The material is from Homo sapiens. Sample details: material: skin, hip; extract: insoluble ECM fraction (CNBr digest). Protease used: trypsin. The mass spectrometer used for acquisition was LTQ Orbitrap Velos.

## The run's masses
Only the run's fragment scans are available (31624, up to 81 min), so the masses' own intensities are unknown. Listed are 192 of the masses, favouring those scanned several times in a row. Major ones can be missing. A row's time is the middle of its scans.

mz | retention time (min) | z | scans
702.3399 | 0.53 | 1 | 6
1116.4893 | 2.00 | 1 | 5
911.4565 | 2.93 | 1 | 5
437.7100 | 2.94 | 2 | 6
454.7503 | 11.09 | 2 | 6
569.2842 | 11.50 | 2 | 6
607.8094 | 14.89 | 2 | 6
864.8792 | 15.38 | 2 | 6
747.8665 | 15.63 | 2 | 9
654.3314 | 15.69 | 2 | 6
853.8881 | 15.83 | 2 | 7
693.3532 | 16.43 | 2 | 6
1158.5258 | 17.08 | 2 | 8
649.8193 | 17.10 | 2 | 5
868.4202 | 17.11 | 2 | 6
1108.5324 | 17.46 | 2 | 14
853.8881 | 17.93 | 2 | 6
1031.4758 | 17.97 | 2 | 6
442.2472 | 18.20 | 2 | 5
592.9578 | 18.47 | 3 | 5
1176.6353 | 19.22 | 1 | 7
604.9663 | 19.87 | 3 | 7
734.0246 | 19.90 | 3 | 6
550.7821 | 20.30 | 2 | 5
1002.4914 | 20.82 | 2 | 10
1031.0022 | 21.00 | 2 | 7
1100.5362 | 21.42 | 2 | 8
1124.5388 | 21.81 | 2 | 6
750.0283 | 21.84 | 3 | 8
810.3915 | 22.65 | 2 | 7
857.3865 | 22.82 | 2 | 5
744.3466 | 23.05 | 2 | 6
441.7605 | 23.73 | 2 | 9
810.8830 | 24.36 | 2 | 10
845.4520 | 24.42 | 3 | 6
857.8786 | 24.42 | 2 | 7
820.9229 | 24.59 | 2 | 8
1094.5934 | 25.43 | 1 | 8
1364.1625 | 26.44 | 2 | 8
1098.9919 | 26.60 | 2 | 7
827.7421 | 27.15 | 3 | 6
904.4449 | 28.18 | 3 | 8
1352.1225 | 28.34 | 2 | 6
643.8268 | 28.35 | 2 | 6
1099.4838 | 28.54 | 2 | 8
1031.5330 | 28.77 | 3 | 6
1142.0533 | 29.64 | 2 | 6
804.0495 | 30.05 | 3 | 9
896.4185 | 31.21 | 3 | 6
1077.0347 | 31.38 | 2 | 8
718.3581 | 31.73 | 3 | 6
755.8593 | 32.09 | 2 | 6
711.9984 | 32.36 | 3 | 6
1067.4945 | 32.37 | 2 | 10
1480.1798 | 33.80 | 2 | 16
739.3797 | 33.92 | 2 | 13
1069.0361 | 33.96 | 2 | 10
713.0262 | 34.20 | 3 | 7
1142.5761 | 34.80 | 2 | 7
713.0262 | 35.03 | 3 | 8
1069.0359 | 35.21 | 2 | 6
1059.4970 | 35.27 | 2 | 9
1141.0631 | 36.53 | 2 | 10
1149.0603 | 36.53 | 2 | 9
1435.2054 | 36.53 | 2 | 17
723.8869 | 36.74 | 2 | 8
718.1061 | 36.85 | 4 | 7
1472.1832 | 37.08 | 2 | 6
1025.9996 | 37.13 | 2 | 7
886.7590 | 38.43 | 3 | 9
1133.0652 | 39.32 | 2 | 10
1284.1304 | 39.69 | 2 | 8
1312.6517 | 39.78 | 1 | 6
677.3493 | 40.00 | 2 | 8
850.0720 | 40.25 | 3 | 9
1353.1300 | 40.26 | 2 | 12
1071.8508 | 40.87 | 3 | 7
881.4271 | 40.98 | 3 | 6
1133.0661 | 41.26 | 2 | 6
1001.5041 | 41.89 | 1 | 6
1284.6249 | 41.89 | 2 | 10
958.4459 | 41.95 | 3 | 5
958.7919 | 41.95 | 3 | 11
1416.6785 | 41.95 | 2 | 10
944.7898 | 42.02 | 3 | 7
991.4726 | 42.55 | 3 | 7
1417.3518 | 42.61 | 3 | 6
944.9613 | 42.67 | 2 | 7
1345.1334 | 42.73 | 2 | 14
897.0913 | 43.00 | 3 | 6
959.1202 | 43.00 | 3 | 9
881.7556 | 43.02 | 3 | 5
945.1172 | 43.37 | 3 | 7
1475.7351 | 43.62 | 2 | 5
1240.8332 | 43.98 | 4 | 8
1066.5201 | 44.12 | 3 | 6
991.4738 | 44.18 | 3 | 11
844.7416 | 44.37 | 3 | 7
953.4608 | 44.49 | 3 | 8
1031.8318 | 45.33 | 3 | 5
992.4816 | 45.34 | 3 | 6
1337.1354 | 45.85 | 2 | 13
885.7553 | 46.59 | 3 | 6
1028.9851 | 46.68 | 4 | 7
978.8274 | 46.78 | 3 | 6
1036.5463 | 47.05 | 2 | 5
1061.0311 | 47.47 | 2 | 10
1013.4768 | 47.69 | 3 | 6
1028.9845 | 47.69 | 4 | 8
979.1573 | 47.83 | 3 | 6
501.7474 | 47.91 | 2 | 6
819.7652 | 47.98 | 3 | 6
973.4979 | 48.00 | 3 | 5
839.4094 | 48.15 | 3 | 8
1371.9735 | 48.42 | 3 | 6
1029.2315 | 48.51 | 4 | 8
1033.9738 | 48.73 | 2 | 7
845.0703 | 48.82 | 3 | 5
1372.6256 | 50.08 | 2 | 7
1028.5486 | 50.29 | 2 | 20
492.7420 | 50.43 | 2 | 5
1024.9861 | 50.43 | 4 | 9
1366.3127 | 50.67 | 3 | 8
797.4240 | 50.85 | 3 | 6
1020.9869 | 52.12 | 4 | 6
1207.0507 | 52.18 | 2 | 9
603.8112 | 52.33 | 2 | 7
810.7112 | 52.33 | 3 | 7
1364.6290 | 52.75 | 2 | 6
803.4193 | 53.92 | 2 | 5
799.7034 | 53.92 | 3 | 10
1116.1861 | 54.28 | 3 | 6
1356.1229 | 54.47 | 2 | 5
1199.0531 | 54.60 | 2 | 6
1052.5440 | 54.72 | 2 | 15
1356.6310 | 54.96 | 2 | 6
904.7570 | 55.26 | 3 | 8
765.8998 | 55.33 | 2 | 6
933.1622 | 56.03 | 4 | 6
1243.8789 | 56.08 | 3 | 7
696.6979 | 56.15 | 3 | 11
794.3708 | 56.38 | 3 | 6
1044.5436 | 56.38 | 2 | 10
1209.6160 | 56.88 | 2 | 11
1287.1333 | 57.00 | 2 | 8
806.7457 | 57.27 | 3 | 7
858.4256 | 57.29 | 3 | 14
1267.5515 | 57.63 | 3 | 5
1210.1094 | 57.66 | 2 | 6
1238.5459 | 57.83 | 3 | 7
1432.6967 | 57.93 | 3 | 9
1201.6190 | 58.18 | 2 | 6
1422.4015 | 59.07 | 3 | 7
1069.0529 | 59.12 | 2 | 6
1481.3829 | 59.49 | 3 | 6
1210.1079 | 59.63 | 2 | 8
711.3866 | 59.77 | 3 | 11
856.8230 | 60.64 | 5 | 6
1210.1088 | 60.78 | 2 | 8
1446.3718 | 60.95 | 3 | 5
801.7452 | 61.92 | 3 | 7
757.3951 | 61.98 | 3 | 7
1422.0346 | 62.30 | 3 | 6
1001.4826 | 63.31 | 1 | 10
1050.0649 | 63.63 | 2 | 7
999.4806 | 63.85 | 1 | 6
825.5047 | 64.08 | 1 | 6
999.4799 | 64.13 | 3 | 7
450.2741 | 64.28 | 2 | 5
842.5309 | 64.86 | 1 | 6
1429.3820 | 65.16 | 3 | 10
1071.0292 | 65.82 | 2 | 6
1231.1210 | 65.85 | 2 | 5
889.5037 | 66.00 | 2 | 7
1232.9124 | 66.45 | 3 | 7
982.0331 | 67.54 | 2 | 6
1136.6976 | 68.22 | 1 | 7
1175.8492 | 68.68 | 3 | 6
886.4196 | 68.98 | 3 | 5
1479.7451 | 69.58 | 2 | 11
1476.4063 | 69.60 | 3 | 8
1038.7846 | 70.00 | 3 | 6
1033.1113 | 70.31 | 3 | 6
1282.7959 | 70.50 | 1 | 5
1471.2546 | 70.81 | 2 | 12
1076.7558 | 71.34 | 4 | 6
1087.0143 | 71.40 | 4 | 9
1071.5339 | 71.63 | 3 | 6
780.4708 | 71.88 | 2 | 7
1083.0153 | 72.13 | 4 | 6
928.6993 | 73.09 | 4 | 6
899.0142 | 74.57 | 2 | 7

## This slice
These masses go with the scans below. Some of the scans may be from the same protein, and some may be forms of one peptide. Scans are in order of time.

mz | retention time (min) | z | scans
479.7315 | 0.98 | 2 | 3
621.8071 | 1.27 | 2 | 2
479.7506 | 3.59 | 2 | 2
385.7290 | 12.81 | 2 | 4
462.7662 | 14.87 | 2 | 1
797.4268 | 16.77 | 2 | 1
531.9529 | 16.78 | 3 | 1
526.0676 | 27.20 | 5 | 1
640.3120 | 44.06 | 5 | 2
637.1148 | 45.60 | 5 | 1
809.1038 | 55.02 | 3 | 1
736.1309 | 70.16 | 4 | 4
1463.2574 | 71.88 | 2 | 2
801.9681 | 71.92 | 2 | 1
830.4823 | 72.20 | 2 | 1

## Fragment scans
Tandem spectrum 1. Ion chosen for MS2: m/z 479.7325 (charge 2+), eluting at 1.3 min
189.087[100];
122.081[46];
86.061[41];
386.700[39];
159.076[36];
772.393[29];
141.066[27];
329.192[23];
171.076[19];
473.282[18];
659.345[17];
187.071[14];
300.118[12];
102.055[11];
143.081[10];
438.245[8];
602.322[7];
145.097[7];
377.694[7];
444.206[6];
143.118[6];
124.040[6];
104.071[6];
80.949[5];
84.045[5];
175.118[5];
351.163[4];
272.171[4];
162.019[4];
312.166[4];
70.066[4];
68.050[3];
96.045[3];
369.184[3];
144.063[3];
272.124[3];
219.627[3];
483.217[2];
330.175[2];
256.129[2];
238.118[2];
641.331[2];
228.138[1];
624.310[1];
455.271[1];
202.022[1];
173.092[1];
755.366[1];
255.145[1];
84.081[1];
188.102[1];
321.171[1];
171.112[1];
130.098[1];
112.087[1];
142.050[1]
Fragment ions: -
Rank 1: unknown

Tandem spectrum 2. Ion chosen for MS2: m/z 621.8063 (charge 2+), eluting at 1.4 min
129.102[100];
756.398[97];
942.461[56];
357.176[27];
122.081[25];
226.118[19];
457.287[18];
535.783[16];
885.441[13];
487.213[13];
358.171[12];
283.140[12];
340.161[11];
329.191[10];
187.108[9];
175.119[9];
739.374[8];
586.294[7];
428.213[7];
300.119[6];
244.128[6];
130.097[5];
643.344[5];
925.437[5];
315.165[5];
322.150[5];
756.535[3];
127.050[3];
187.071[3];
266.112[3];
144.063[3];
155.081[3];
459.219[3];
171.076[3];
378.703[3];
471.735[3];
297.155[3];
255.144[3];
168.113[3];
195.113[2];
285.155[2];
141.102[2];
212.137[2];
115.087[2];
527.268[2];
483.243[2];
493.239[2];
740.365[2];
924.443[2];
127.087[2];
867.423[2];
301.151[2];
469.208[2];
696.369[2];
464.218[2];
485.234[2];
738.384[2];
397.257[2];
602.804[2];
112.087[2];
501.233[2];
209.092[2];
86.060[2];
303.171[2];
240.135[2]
Fragment ions:
112.087 R-NH3 immonium
127.087 GP-CO internal
155.081 GP internal
171.076 P(+15.99)G internal
175.119 y1
187.071 GE internal
244.128 DK internal
255.144 y2-NH3
283.140 b3-H2O
297.155 KGE-H2O internal
300.119 GEP(+15.99) internal
301.151 b3
315.165 KGE internal
329.191 y3
340.161 b4-H2O
358.171 b4
378.703 y7 2+
428.213 KGEP(+15.99) internal
457.287 y4
459.219 a5
469.208 b5-H2O
471.735 y9 2+
485.234 P(+15.99)GEKG internal
487.213 b5
527.268 y10-NH3 2+
535.783 y10 2+
643.344 y6
738.384 y7-H2O
739.374 y7-NH3
756.398 y7
867.423 y8-H2O
885.441 y8
924.443 y9-H2O
925.437 y9-NH3
942.461 y9
Rank 1: GDKGEP(+15.99)GEKGPR (confidence 0.90)

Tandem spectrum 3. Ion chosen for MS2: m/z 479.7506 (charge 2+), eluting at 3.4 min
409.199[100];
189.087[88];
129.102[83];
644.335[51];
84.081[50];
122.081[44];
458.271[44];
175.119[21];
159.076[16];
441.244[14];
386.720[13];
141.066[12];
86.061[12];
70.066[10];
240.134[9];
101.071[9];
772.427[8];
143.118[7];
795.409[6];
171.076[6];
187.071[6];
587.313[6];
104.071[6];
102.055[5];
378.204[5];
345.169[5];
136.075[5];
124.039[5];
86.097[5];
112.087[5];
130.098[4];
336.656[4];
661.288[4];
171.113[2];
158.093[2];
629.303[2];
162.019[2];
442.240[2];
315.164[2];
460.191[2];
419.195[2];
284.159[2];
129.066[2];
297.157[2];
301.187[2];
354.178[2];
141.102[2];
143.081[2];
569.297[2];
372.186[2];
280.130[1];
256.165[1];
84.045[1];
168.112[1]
Fragment ions:
70.066 P immonium
84.045 E-H2O immonium
84.081 K-NH3 immonium
86.097 L/I immonium
102.055 E immonium
112.087 R-NH3 immonium
158.093 y1-NH3
159.076 a2
175.119 y1
187.071 b2
284.159 P(+15.99)GL internal
297.157 b3-H2O
315.164 b3
354.178 b4-H2O
372.186 b4
378.204 y7-NH3 2+
386.720 y7 2+
441.244 y4-NH3
442.240 y8-H2O 2+
458.271 y4
569.297 y5-H2O
587.313 y5
644.335 y6
772.427 y7
Rank 1: GEKGEP(+15.99)GLR (confidence 0.70)

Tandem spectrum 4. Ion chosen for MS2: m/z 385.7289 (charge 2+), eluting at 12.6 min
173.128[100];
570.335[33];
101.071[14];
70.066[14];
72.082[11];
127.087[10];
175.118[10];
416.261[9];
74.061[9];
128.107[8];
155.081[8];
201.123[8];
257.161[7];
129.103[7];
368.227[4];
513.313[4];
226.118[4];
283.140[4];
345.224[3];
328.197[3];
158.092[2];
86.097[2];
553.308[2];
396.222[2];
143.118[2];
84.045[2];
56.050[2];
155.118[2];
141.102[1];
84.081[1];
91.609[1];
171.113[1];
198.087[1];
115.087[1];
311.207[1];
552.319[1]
Fragment ions:
70.066 P immonium
72.082 V immonium
74.061 a1
86.097 L/I immonium
127.087 GP-CO internal
143.118 GI-CO internal
155.081 GP internal
158.092 y1-NH3
171.113 GI internal
173.128 a2
175.118 y1
201.123 b2
226.118 GPA internal
257.161 y5 2+
283.140 GPAG internal
328.197 y3-NH3
345.224 y3
416.261 y4
513.313 y5
553.308 y6-NH3
570.335 y6
Rank 1: TVGPAGIR (confidence 0.99)

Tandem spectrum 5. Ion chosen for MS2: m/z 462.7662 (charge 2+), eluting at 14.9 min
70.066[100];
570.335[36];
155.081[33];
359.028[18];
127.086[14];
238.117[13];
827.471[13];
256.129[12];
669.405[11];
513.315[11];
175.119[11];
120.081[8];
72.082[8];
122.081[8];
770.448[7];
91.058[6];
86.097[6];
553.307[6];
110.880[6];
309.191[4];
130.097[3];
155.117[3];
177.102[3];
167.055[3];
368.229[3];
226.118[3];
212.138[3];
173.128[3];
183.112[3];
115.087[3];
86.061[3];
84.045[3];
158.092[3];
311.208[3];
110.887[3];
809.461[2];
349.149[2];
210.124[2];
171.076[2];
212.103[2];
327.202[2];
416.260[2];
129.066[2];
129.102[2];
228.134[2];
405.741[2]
Against scan 4, the neutral mass is about 154.07 Da heavier. Recurring here: that scan's y1, y4, y5 and y6.
Fragment ions:
70.066 P immonium
72.082 V immonium
86.097 L/I immonium
127.086 a2
129.066 AG internal
155.081 b2
158.092 y1-NH3
175.119 y1
226.118 GPA internal
228.134 a3
238.117 b3-H2O
256.129 b3
416.260 y4
513.315 y5
553.307 y6-NH3
570.335 y6
669.405 y7
770.448 y8
809.461 y9-H2O
827.471 y9
Rank 1: PGTVGPAGIR (confidence 0.99)

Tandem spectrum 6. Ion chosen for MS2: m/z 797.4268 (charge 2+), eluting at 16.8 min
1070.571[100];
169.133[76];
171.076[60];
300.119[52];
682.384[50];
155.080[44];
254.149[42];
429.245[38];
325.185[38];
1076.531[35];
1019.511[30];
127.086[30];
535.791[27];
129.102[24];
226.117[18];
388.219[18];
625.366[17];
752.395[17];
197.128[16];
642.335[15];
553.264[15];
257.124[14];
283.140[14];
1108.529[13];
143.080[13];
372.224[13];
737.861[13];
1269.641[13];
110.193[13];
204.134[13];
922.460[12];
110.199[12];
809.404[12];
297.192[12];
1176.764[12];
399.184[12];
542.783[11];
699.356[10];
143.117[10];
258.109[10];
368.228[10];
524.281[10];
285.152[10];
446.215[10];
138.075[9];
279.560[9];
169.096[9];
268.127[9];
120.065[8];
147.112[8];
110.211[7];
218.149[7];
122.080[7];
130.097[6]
Fragment ions:
127.086 PG-CO internal
129.102 y1-H2O
143.080 AA internal
147.112 y1
155.080 PG internal
169.096 AP internal
169.133 a2
197.128 b2
204.134 y2
226.117 GAP internal
254.149 b3
257.124 GAAG internal
283.140 GAPG internal
297.192 a4
325.185 b4
372.224 y4
429.245 y5
446.215 PGPHG internal
524.281 b7
535.791 y12 2+
625.366 y7
682.384 y8
1070.571 y12
Rank 1: PVGAAGAPGPHGPVGPAGK (confidence 0.99)

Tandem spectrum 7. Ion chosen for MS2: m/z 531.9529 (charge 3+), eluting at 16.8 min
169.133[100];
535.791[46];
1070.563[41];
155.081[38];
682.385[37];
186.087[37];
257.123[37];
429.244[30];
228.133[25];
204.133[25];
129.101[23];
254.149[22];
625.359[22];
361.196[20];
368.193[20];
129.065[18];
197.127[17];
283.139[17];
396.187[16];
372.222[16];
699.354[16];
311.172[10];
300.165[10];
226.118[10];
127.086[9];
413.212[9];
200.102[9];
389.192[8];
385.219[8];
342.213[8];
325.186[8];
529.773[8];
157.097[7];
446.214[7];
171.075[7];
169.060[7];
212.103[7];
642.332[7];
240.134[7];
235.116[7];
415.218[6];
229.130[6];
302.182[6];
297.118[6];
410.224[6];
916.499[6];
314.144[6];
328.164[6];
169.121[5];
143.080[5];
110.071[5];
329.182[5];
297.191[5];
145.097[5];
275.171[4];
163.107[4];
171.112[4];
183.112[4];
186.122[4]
The same neutral mass as scan 6, in a different charge state and at about the same time. Recurring here: that scan's b4, y2, y4, y5, y7, y8, y12 and y12 2+.
Fragment ions:
110.071 H immonium
127.086 PG-CO internal
129.065 GA internal
129.101 y1-H2O
143.080 AA internal
155.081 PG internal
157.097 VG internal
169.133 a2
186.122 y2-H2O
197.127 b2
200.102 GAA internal
204.133 y2
226.118 GAP internal
228.133 VGA internal
235.116 PH internal
254.149 b3
257.123 GAAG internal
275.171 y3
283.139 GAPG internal
297.191 a4
311.172 GPVG internal
325.186 b4
372.222 y4
389.192 PGPH internal
410.224 y9 2+
429.244 y5
446.214 PGPHG internal
535.791 y12 2+
625.359 y7
682.385 y8
916.499 y10
1070.563 y12
Rank 1: PVGAAGAPGPHGPVGPAGK (confidence 0.99)

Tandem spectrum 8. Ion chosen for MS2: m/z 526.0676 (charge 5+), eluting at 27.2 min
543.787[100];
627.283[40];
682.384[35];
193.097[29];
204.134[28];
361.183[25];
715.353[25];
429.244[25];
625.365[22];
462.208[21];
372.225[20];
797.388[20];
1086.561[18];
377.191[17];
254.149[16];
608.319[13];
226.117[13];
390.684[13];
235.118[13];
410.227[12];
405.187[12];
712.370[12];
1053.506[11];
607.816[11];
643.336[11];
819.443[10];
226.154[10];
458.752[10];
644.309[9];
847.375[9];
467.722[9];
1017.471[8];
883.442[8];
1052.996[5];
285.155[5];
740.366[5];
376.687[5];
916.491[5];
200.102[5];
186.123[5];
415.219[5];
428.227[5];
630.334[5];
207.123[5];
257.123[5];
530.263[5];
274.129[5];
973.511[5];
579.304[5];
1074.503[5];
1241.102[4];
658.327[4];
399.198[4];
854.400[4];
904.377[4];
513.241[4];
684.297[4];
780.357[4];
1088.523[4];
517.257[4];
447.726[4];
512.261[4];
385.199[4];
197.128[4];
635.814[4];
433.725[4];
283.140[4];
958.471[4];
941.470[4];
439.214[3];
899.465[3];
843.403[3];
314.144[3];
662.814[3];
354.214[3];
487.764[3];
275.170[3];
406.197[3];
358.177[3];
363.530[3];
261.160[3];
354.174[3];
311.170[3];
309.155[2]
Compared with scan 6, this peptide measures about 1032.46 Da heavier. Recurring here: scan 6's y2, y4, y5, y7 and y8.
Fragment ions:
186.123 y2-H2O
197.128 PV internal
200.102 GAA internal
204.134 y2
207.123 PH-CO internal
226.117 GPA internal
235.118 PH internal
254.149 GPV internal
257.123 GAAG internal
275.170 y3
283.140 GPAG internal
285.155 GNI internal
311.170 GPVG internal
354.214 y4-H2O
372.225 y4
377.191 RGY internal
405.187 P(+15.99)GPH internal
410.227 y9 2+
429.244 y5
458.752 y10 2+
462.208 P(+15.99)GPHG internal
543.787 y12 2+
579.304 y13 2+
607.816 y14 2+
608.319 y14 2+ 13C
625.365 y7
635.814 b13 2+
643.336 y15 2+
662.814 b14-NH3 2+
682.384 y8
819.443 y9
847.375 b8
899.465 y10-NH3
916.491 y10
973.511 y11
1017.471 b10
1086.561 y12
Rank 1: GERGYP(+15.99)GNIGPVGAAGAP(+15.99)GPHGPVGPAGK (confidence 0.65)

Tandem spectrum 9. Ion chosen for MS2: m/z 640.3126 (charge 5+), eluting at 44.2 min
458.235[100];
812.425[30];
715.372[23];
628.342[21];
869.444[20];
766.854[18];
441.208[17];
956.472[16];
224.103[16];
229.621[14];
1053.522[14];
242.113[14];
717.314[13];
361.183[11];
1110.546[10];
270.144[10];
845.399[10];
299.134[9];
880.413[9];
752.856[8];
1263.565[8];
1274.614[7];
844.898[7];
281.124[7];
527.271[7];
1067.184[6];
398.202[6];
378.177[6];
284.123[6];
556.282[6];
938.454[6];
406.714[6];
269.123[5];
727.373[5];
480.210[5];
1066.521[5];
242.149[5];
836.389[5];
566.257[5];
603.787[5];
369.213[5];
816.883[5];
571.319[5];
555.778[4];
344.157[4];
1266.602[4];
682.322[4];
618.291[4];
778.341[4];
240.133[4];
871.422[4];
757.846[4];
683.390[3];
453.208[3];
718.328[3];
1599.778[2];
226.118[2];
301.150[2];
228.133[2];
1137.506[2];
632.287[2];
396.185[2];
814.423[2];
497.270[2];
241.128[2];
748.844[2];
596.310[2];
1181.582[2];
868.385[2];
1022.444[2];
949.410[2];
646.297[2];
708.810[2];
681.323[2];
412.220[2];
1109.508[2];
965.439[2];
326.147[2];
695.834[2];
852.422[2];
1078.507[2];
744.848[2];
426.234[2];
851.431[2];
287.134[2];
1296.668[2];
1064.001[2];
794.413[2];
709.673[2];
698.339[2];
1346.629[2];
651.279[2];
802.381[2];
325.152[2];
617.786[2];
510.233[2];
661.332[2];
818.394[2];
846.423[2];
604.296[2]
Fragment ions:
224.103 b3-H2O
226.118 AGP internal
228.133 VGA internal
229.621 y4 2+
242.113 b3
270.144 P(+15.99)GV internal
281.124 b4-H2O
284.123 PGE internal
287.134 y2-NH3
299.134 b4
325.152 GPP(+15.99)G internal
344.157 y3-NH3
361.183 y3
369.213 P(+15.99)GVV internal
378.177 b5-H2O
396.185 b5
398.202 y8-NH3 2+
406.714 y8 2+
426.234 P(+15.99)GVVG internal
441.208 y4-NH3
458.235 y4
480.210 PP(+15.99)GPD internal
497.270 P(+15.99)GVVGA internal
527.271 y11 2+
555.778 y12 2+
556.282 y12 2+ 13C
566.257 b7
571.319 y5
628.342 y6
632.287 b14 2+
661.332 y15-H2O 2+
698.339 y7-NH3
708.810 b16-NH3 2+
715.372 y7
717.314 b16 2+
757.846 b17-H2O 2+
766.854 b17 2+
778.341 b9
794.413 y8-H2O
812.425 y8
836.389 b19-NH3 2+
844.898 b19 2+
845.399 b19 2+ 13C
851.431 y9-H2O
852.422 y9-NH3
869.444 y9
871.422 b20-H2O 2+
880.413 b20 2+
938.454 y10-H2O
949.410 b11
956.472 y10
1053.522 y11
1064.001 b25-H2O 2+
1066.521 p 3+
1110.546 y12
1181.582 y13
1263.565 b14
Rank 1: GPSGPP(+15.99)GPDGNKGEP(+15.99)GVVGAVGTAGPSGPSGLPGER (confidence 0.70)

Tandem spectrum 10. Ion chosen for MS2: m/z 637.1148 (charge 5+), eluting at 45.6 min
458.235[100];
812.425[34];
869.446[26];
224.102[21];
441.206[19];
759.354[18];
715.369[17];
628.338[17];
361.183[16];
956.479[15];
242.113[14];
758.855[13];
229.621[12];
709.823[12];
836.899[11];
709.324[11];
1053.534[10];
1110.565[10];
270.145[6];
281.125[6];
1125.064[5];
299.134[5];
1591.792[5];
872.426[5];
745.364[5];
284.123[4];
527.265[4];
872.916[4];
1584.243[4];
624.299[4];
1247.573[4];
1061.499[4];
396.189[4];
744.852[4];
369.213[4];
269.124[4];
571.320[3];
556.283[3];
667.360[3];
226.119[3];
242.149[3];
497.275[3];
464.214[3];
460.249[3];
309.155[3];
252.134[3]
Fragment ions:
224.102 b3-H2O
226.119 AGP internal
229.621 y4 2+
242.113 b3
252.134 GPP internal
270.145 P(+15.99)GV internal
281.125 b4-H2O
284.123 PGE internal
299.134 b4
309.155 GPPG internal
361.183 y3
369.213 P(+15.99)GVV internal
396.189 b5
441.206 y4-NH3
458.235 y4
464.214 PPGPD internal
497.275 P(+15.99)GVVGA internal
527.265 y11 2+
571.320 y5
628.338 y6
709.324 b16 2+
709.823 b16 2+ 13C
715.369 y7
758.855 b17 2+
759.354 b17 2+ 13C
812.425 y8
836.899 b19 2+
869.446 y9
872.426 b20 2+
956.479 y10
1053.534 y11
1061.499 b12
1110.565 y12
1247.573 b14
Rank 1: GPSGPPGPDGNKGEP(+15.99)GVVGAVGTAGPSGPSGLPGER (confidence 0.70)

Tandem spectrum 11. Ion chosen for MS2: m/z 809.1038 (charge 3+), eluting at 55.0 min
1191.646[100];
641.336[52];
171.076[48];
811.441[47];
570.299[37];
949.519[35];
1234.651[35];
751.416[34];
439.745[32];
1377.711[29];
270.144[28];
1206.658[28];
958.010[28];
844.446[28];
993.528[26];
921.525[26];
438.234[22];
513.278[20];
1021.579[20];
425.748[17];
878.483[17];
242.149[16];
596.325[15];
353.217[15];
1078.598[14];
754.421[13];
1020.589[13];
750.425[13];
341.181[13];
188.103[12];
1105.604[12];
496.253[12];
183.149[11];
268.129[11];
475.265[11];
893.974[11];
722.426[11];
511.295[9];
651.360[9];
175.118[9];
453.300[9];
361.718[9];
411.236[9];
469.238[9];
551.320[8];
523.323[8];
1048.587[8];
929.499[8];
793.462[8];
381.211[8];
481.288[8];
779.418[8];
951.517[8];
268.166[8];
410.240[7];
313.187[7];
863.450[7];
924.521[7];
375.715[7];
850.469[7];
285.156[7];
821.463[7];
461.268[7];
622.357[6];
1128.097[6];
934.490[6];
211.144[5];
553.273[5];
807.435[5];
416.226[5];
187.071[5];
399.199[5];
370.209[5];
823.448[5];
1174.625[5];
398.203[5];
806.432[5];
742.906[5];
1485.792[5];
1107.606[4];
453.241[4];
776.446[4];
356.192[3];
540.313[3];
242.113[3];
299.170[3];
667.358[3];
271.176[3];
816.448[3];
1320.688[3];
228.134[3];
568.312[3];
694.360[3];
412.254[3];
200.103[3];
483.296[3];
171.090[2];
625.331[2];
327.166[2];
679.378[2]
Fragment ions:
175.118 y1
187.071 b2
200.103 y4-NH3 2+
228.134 GVA internal
242.113 P(+15.99)GA internal
242.149 GIA internal
268.129 GPP(+15.99) internal
268.166 GLP internal
285.156 GVAG internal
299.170 VAGA internal
399.199 y4-NH3
416.226 y4
496.253 b5-NH3
511.295 y11 2+
513.278 b5
553.273 y6-NH3
570.299 y6
641.336 y7
667.358 b7
694.360 b16-NH3 2+
754.421 y8
811.441 y9
924.521 y10
1021.579 y11
1078.598 y12
Rank 1: GERGLPGVAGAVGEPGPLGIAGPP(+15.99)GAR (confidence 0.40)

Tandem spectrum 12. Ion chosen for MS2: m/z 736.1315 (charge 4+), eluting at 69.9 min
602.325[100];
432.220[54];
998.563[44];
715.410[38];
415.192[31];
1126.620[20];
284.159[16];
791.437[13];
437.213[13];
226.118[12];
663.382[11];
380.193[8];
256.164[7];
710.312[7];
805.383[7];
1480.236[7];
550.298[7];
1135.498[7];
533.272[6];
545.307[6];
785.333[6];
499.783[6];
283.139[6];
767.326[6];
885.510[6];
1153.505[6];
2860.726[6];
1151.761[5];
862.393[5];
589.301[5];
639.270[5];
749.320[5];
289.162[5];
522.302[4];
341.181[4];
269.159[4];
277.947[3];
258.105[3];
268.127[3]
Fragment ions:
226.118 PQ internal
268.127 GPP(+15.99) internal
283.139 GPQ internal
284.159 P(+15.99)GI internal
341.181 GLP(+15.99)G internal
380.193 PGPQ internal
415.192 y4-NH3
432.220 y4
437.213 PGPQG internal
499.783 y10 2+
545.307 y5
550.298 PGPQGL internal
602.325 y6
639.270 b8-H2O
710.312 b9-H2O
715.410 y7
767.326 b10-H2O
785.333 b10
885.510 y9
998.563 y10
1126.620 y12
1135.498 b14-H2O
1153.505 b14
Rank 1: GPSGEAGTAGPP(+15.99)GTPGPQGLLGAP(+15.99)GILGLP(+15.99)GSR (confidence 0.35)

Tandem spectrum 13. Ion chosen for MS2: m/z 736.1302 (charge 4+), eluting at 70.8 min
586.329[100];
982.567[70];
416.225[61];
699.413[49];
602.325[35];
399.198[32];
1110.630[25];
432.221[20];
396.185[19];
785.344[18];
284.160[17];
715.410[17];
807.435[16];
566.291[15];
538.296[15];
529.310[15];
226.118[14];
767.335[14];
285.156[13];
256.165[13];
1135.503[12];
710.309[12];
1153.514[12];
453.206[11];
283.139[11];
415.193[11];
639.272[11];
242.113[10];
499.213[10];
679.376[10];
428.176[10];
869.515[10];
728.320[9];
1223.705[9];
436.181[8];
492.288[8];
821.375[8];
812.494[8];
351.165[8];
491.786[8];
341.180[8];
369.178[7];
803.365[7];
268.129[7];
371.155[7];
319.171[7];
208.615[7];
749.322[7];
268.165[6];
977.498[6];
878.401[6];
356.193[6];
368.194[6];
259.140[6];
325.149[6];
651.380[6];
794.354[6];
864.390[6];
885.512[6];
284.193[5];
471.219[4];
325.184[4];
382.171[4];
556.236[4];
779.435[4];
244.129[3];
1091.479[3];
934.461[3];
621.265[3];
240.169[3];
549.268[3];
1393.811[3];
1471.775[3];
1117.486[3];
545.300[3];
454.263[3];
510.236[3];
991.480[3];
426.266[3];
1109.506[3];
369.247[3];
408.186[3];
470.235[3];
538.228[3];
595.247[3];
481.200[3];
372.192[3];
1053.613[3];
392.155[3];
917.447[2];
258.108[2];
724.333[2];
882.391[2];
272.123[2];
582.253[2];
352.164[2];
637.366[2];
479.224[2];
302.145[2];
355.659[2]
Fragment ions:
208.615 y4 2+
226.118 PQ internal
242.113 b3
258.108 GEA internal
268.129 GPP(+15.99) internal
268.165 GLP internal
272.123 P(+15.99)GT internal
283.139 GPQ internal
284.160 P(+15.99)GI internal
284.193 GLL internal
285.156 y6-NH3 2+
302.145 y3-NH3
319.171 y3
325.149 GPP(+15.99)G internal
325.184 GLPG internal
369.178 PP(+15.99)GT internal
371.155 PSGE internal
396.185 P(+15.99)GPQ internal
399.198 y4-NH3
416.225 y4
428.176 b5
453.206 P(+15.99)GPQG internal
454.263 P(+15.99)GILG internal
471.219 a6
481.200 b6-H2O
491.786 y10 2+
492.288 y10 2+ 13C
499.213 b6
529.310 y5
538.228 b7-H2O
556.236 b7
566.291 P(+15.99)GPQGL internal
586.329 y6
639.272 b8-H2O
699.413 y7
710.309 b9-H2O
728.320 b9
767.335 b10-H2O
785.344 b10
812.494 y8
864.390 b11-H2O
869.515 y9
882.391 b11
982.567 y10
1053.613 y11
1110.630 y12
1135.503 b14-H2O
1153.514 b14
1223.705 y13
1393.811 y15
Rank 1: GPSGEAGTAGPP(+15.99)GTP(+15.99)GPQGLLGAP(+15.99)GILGLPGSR (confidence 0.65)

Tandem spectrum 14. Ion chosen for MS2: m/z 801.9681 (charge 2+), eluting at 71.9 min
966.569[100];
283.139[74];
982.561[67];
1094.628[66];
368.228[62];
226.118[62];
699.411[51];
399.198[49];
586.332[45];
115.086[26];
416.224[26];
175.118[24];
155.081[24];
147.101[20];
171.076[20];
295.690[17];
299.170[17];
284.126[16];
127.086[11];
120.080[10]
Fragment ions:
127.086 PG-CO internal
155.081 PG internal
175.118 y1
226.118 b2
283.139 b3
299.170 QGL internal
399.198 y4-NH3
416.224 y4
586.332 y6
699.411 y7
966.569 y10
1094.628 y12
Rank 1: PQGLLGAPGILGLPGSR (confidence 0.99)

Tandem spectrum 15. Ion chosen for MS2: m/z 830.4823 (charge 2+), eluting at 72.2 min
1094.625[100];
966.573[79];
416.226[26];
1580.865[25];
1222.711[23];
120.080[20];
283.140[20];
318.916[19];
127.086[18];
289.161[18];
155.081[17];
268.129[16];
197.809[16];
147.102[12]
Relative to scan 14, this peptide measures about 57.03 Da heavier. Shared peaks include that scan's y4, y10 and y12. Moved by the same mass: that scan's b2 to 283.140 (b3 here).
Fragment ions:
127.086 a2
155.081 b2
283.140 b3
416.226 y4
966.573 y10
1094.625 y12
Rank 1: GPQGLLGAPGILGLPGSR (confidence 0.90)

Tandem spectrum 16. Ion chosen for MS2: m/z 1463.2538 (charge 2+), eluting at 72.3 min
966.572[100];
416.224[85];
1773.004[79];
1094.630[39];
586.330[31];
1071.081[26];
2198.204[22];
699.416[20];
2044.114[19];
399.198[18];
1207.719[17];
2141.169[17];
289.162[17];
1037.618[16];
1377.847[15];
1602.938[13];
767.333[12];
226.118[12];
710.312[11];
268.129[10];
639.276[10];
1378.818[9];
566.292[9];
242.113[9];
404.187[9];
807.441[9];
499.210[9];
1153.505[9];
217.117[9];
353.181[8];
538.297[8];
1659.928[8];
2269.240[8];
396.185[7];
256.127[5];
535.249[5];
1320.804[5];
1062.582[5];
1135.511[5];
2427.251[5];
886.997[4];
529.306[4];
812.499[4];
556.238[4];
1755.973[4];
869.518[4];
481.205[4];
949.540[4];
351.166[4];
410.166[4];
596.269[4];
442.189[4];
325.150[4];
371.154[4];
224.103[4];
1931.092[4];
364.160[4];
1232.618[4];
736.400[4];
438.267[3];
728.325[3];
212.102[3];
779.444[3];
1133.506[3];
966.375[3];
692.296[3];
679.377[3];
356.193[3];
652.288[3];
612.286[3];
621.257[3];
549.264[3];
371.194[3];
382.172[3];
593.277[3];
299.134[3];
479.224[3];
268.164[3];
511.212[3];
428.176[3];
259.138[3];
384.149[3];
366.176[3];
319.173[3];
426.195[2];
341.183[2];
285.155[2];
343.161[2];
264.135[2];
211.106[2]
Against scan 15, this peptide measures about 1265.54 Da heavier. Recurring here: scan 15's y4, y10 and y12.
Fragment ions:
211.106 PP(+15.99) internal
224.103 b3-H2O
226.118 PQ internal
242.113 b3
268.129 GPP(+15.99) internal
268.164 PGI internal
299.134 b4
319.173 y3
325.150 GPP(+15.99)G internal
371.154 PSGE internal
396.185 P(+15.99)GPQ internal
399.198 y4-NH3
410.166 b5-H2O
416.224 y4
428.176 b5
438.267 PGILG internal
442.189 PSGEA internal
481.205 b6-H2O
499.210 b6
529.306 y5
556.238 b7
566.292 P(+15.99)GPQGL internal
586.330 y6
639.276 b8-H2O
699.416 y7
710.312 b9-H2O
728.325 b9
767.333 b10-H2O
812.499 y8
869.518 y9
886.997 y19 2+
949.540 y10-NH3
966.572 y10
1037.618 y11
1062.582 y23-NH3 2+
1071.081 y23 2+
1094.630 y12
1135.511 b14-H2O
1153.505 b14
1207.719 y13
1320.804 y14
1377.847 y15
1602.938 y17
1659.928 y18
1755.973 y19-NH3
1773.004 y19
1931.092 y21
2044.114 y22
2141.169 y23
2198.204 y24
2269.240 y25
2427.251 y27
Rank 1: GPSGEAGTAGPP(+15.99)GTP(+15.99)GPQGLLGAPGILGLPGSR (confidence 0.85)

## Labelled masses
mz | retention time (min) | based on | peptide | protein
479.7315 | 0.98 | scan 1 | unknown | -
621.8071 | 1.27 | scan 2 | GDKGEP(+15.99)GEKGPR | COL1A2
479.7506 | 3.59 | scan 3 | GEKGEP(+15.99)GLR (uncertain) | COL1A2, if the peptide is right
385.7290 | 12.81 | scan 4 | TVGPAGIR | COL1A2
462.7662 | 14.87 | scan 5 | PGTVGPAGIR | COL1A2
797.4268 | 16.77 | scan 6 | PVGAAGAPGPHGPVGPAGK | COL1A2
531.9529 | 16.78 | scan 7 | PVGAAGAPGPHGPVGPAGK | COL1A2
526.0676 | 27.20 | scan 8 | GERGYP(+15.99)GNIGPVGAAGAP(+15.99)GPHGPVGPAGK (uncertain) | COL1A2, if the peptide is right
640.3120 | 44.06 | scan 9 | GPSGPP(+15.99)GPDGNKGEP(+15.99)GVVGAVGTAGPSGPSGLPGER (uncertain) | COL1A2, if the peptide is right
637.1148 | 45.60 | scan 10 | GPSGPPGPDGNKGEP(+15.99)GVVGAVGTAGPSGPSGLPGER (uncertain) | COL1A2, if the peptide is right
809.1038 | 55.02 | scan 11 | GERGLPGVAGAVGEPGPLGIAGPP(+15.99)GAR (only a guess) | COL1A2, if the peptide is right
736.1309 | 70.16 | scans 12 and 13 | GPSGEAGTAGPP(+15.99)GTP(+15.99)GPQGLLGAP(+15.99)GILGLPGSR (uncertain) | COL1A2, if the peptide is right
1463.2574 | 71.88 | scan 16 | GPSGEAGTAGPP(+15.99)GTP(+15.99)GPQGLLGAPGILGLPGSR | COL1A2
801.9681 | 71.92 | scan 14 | PQGLLGAPGILGLPGSR | COL1A2
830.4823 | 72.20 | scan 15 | GPQGLLGAPGILGLPGSR | COL1A2

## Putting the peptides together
- Scans 2, 4, 5, 6, 7, 14, 15 and 16: 7 peptides of Collagen alpha-2(I) chain (COL1A2, P08123). These scans cover residues 847-879, 956-974, 1006-1017 and 1071-1080 of its 1366 residues. Scans 3, 8, 9, 10, 11, 12 and 13 may belong here too.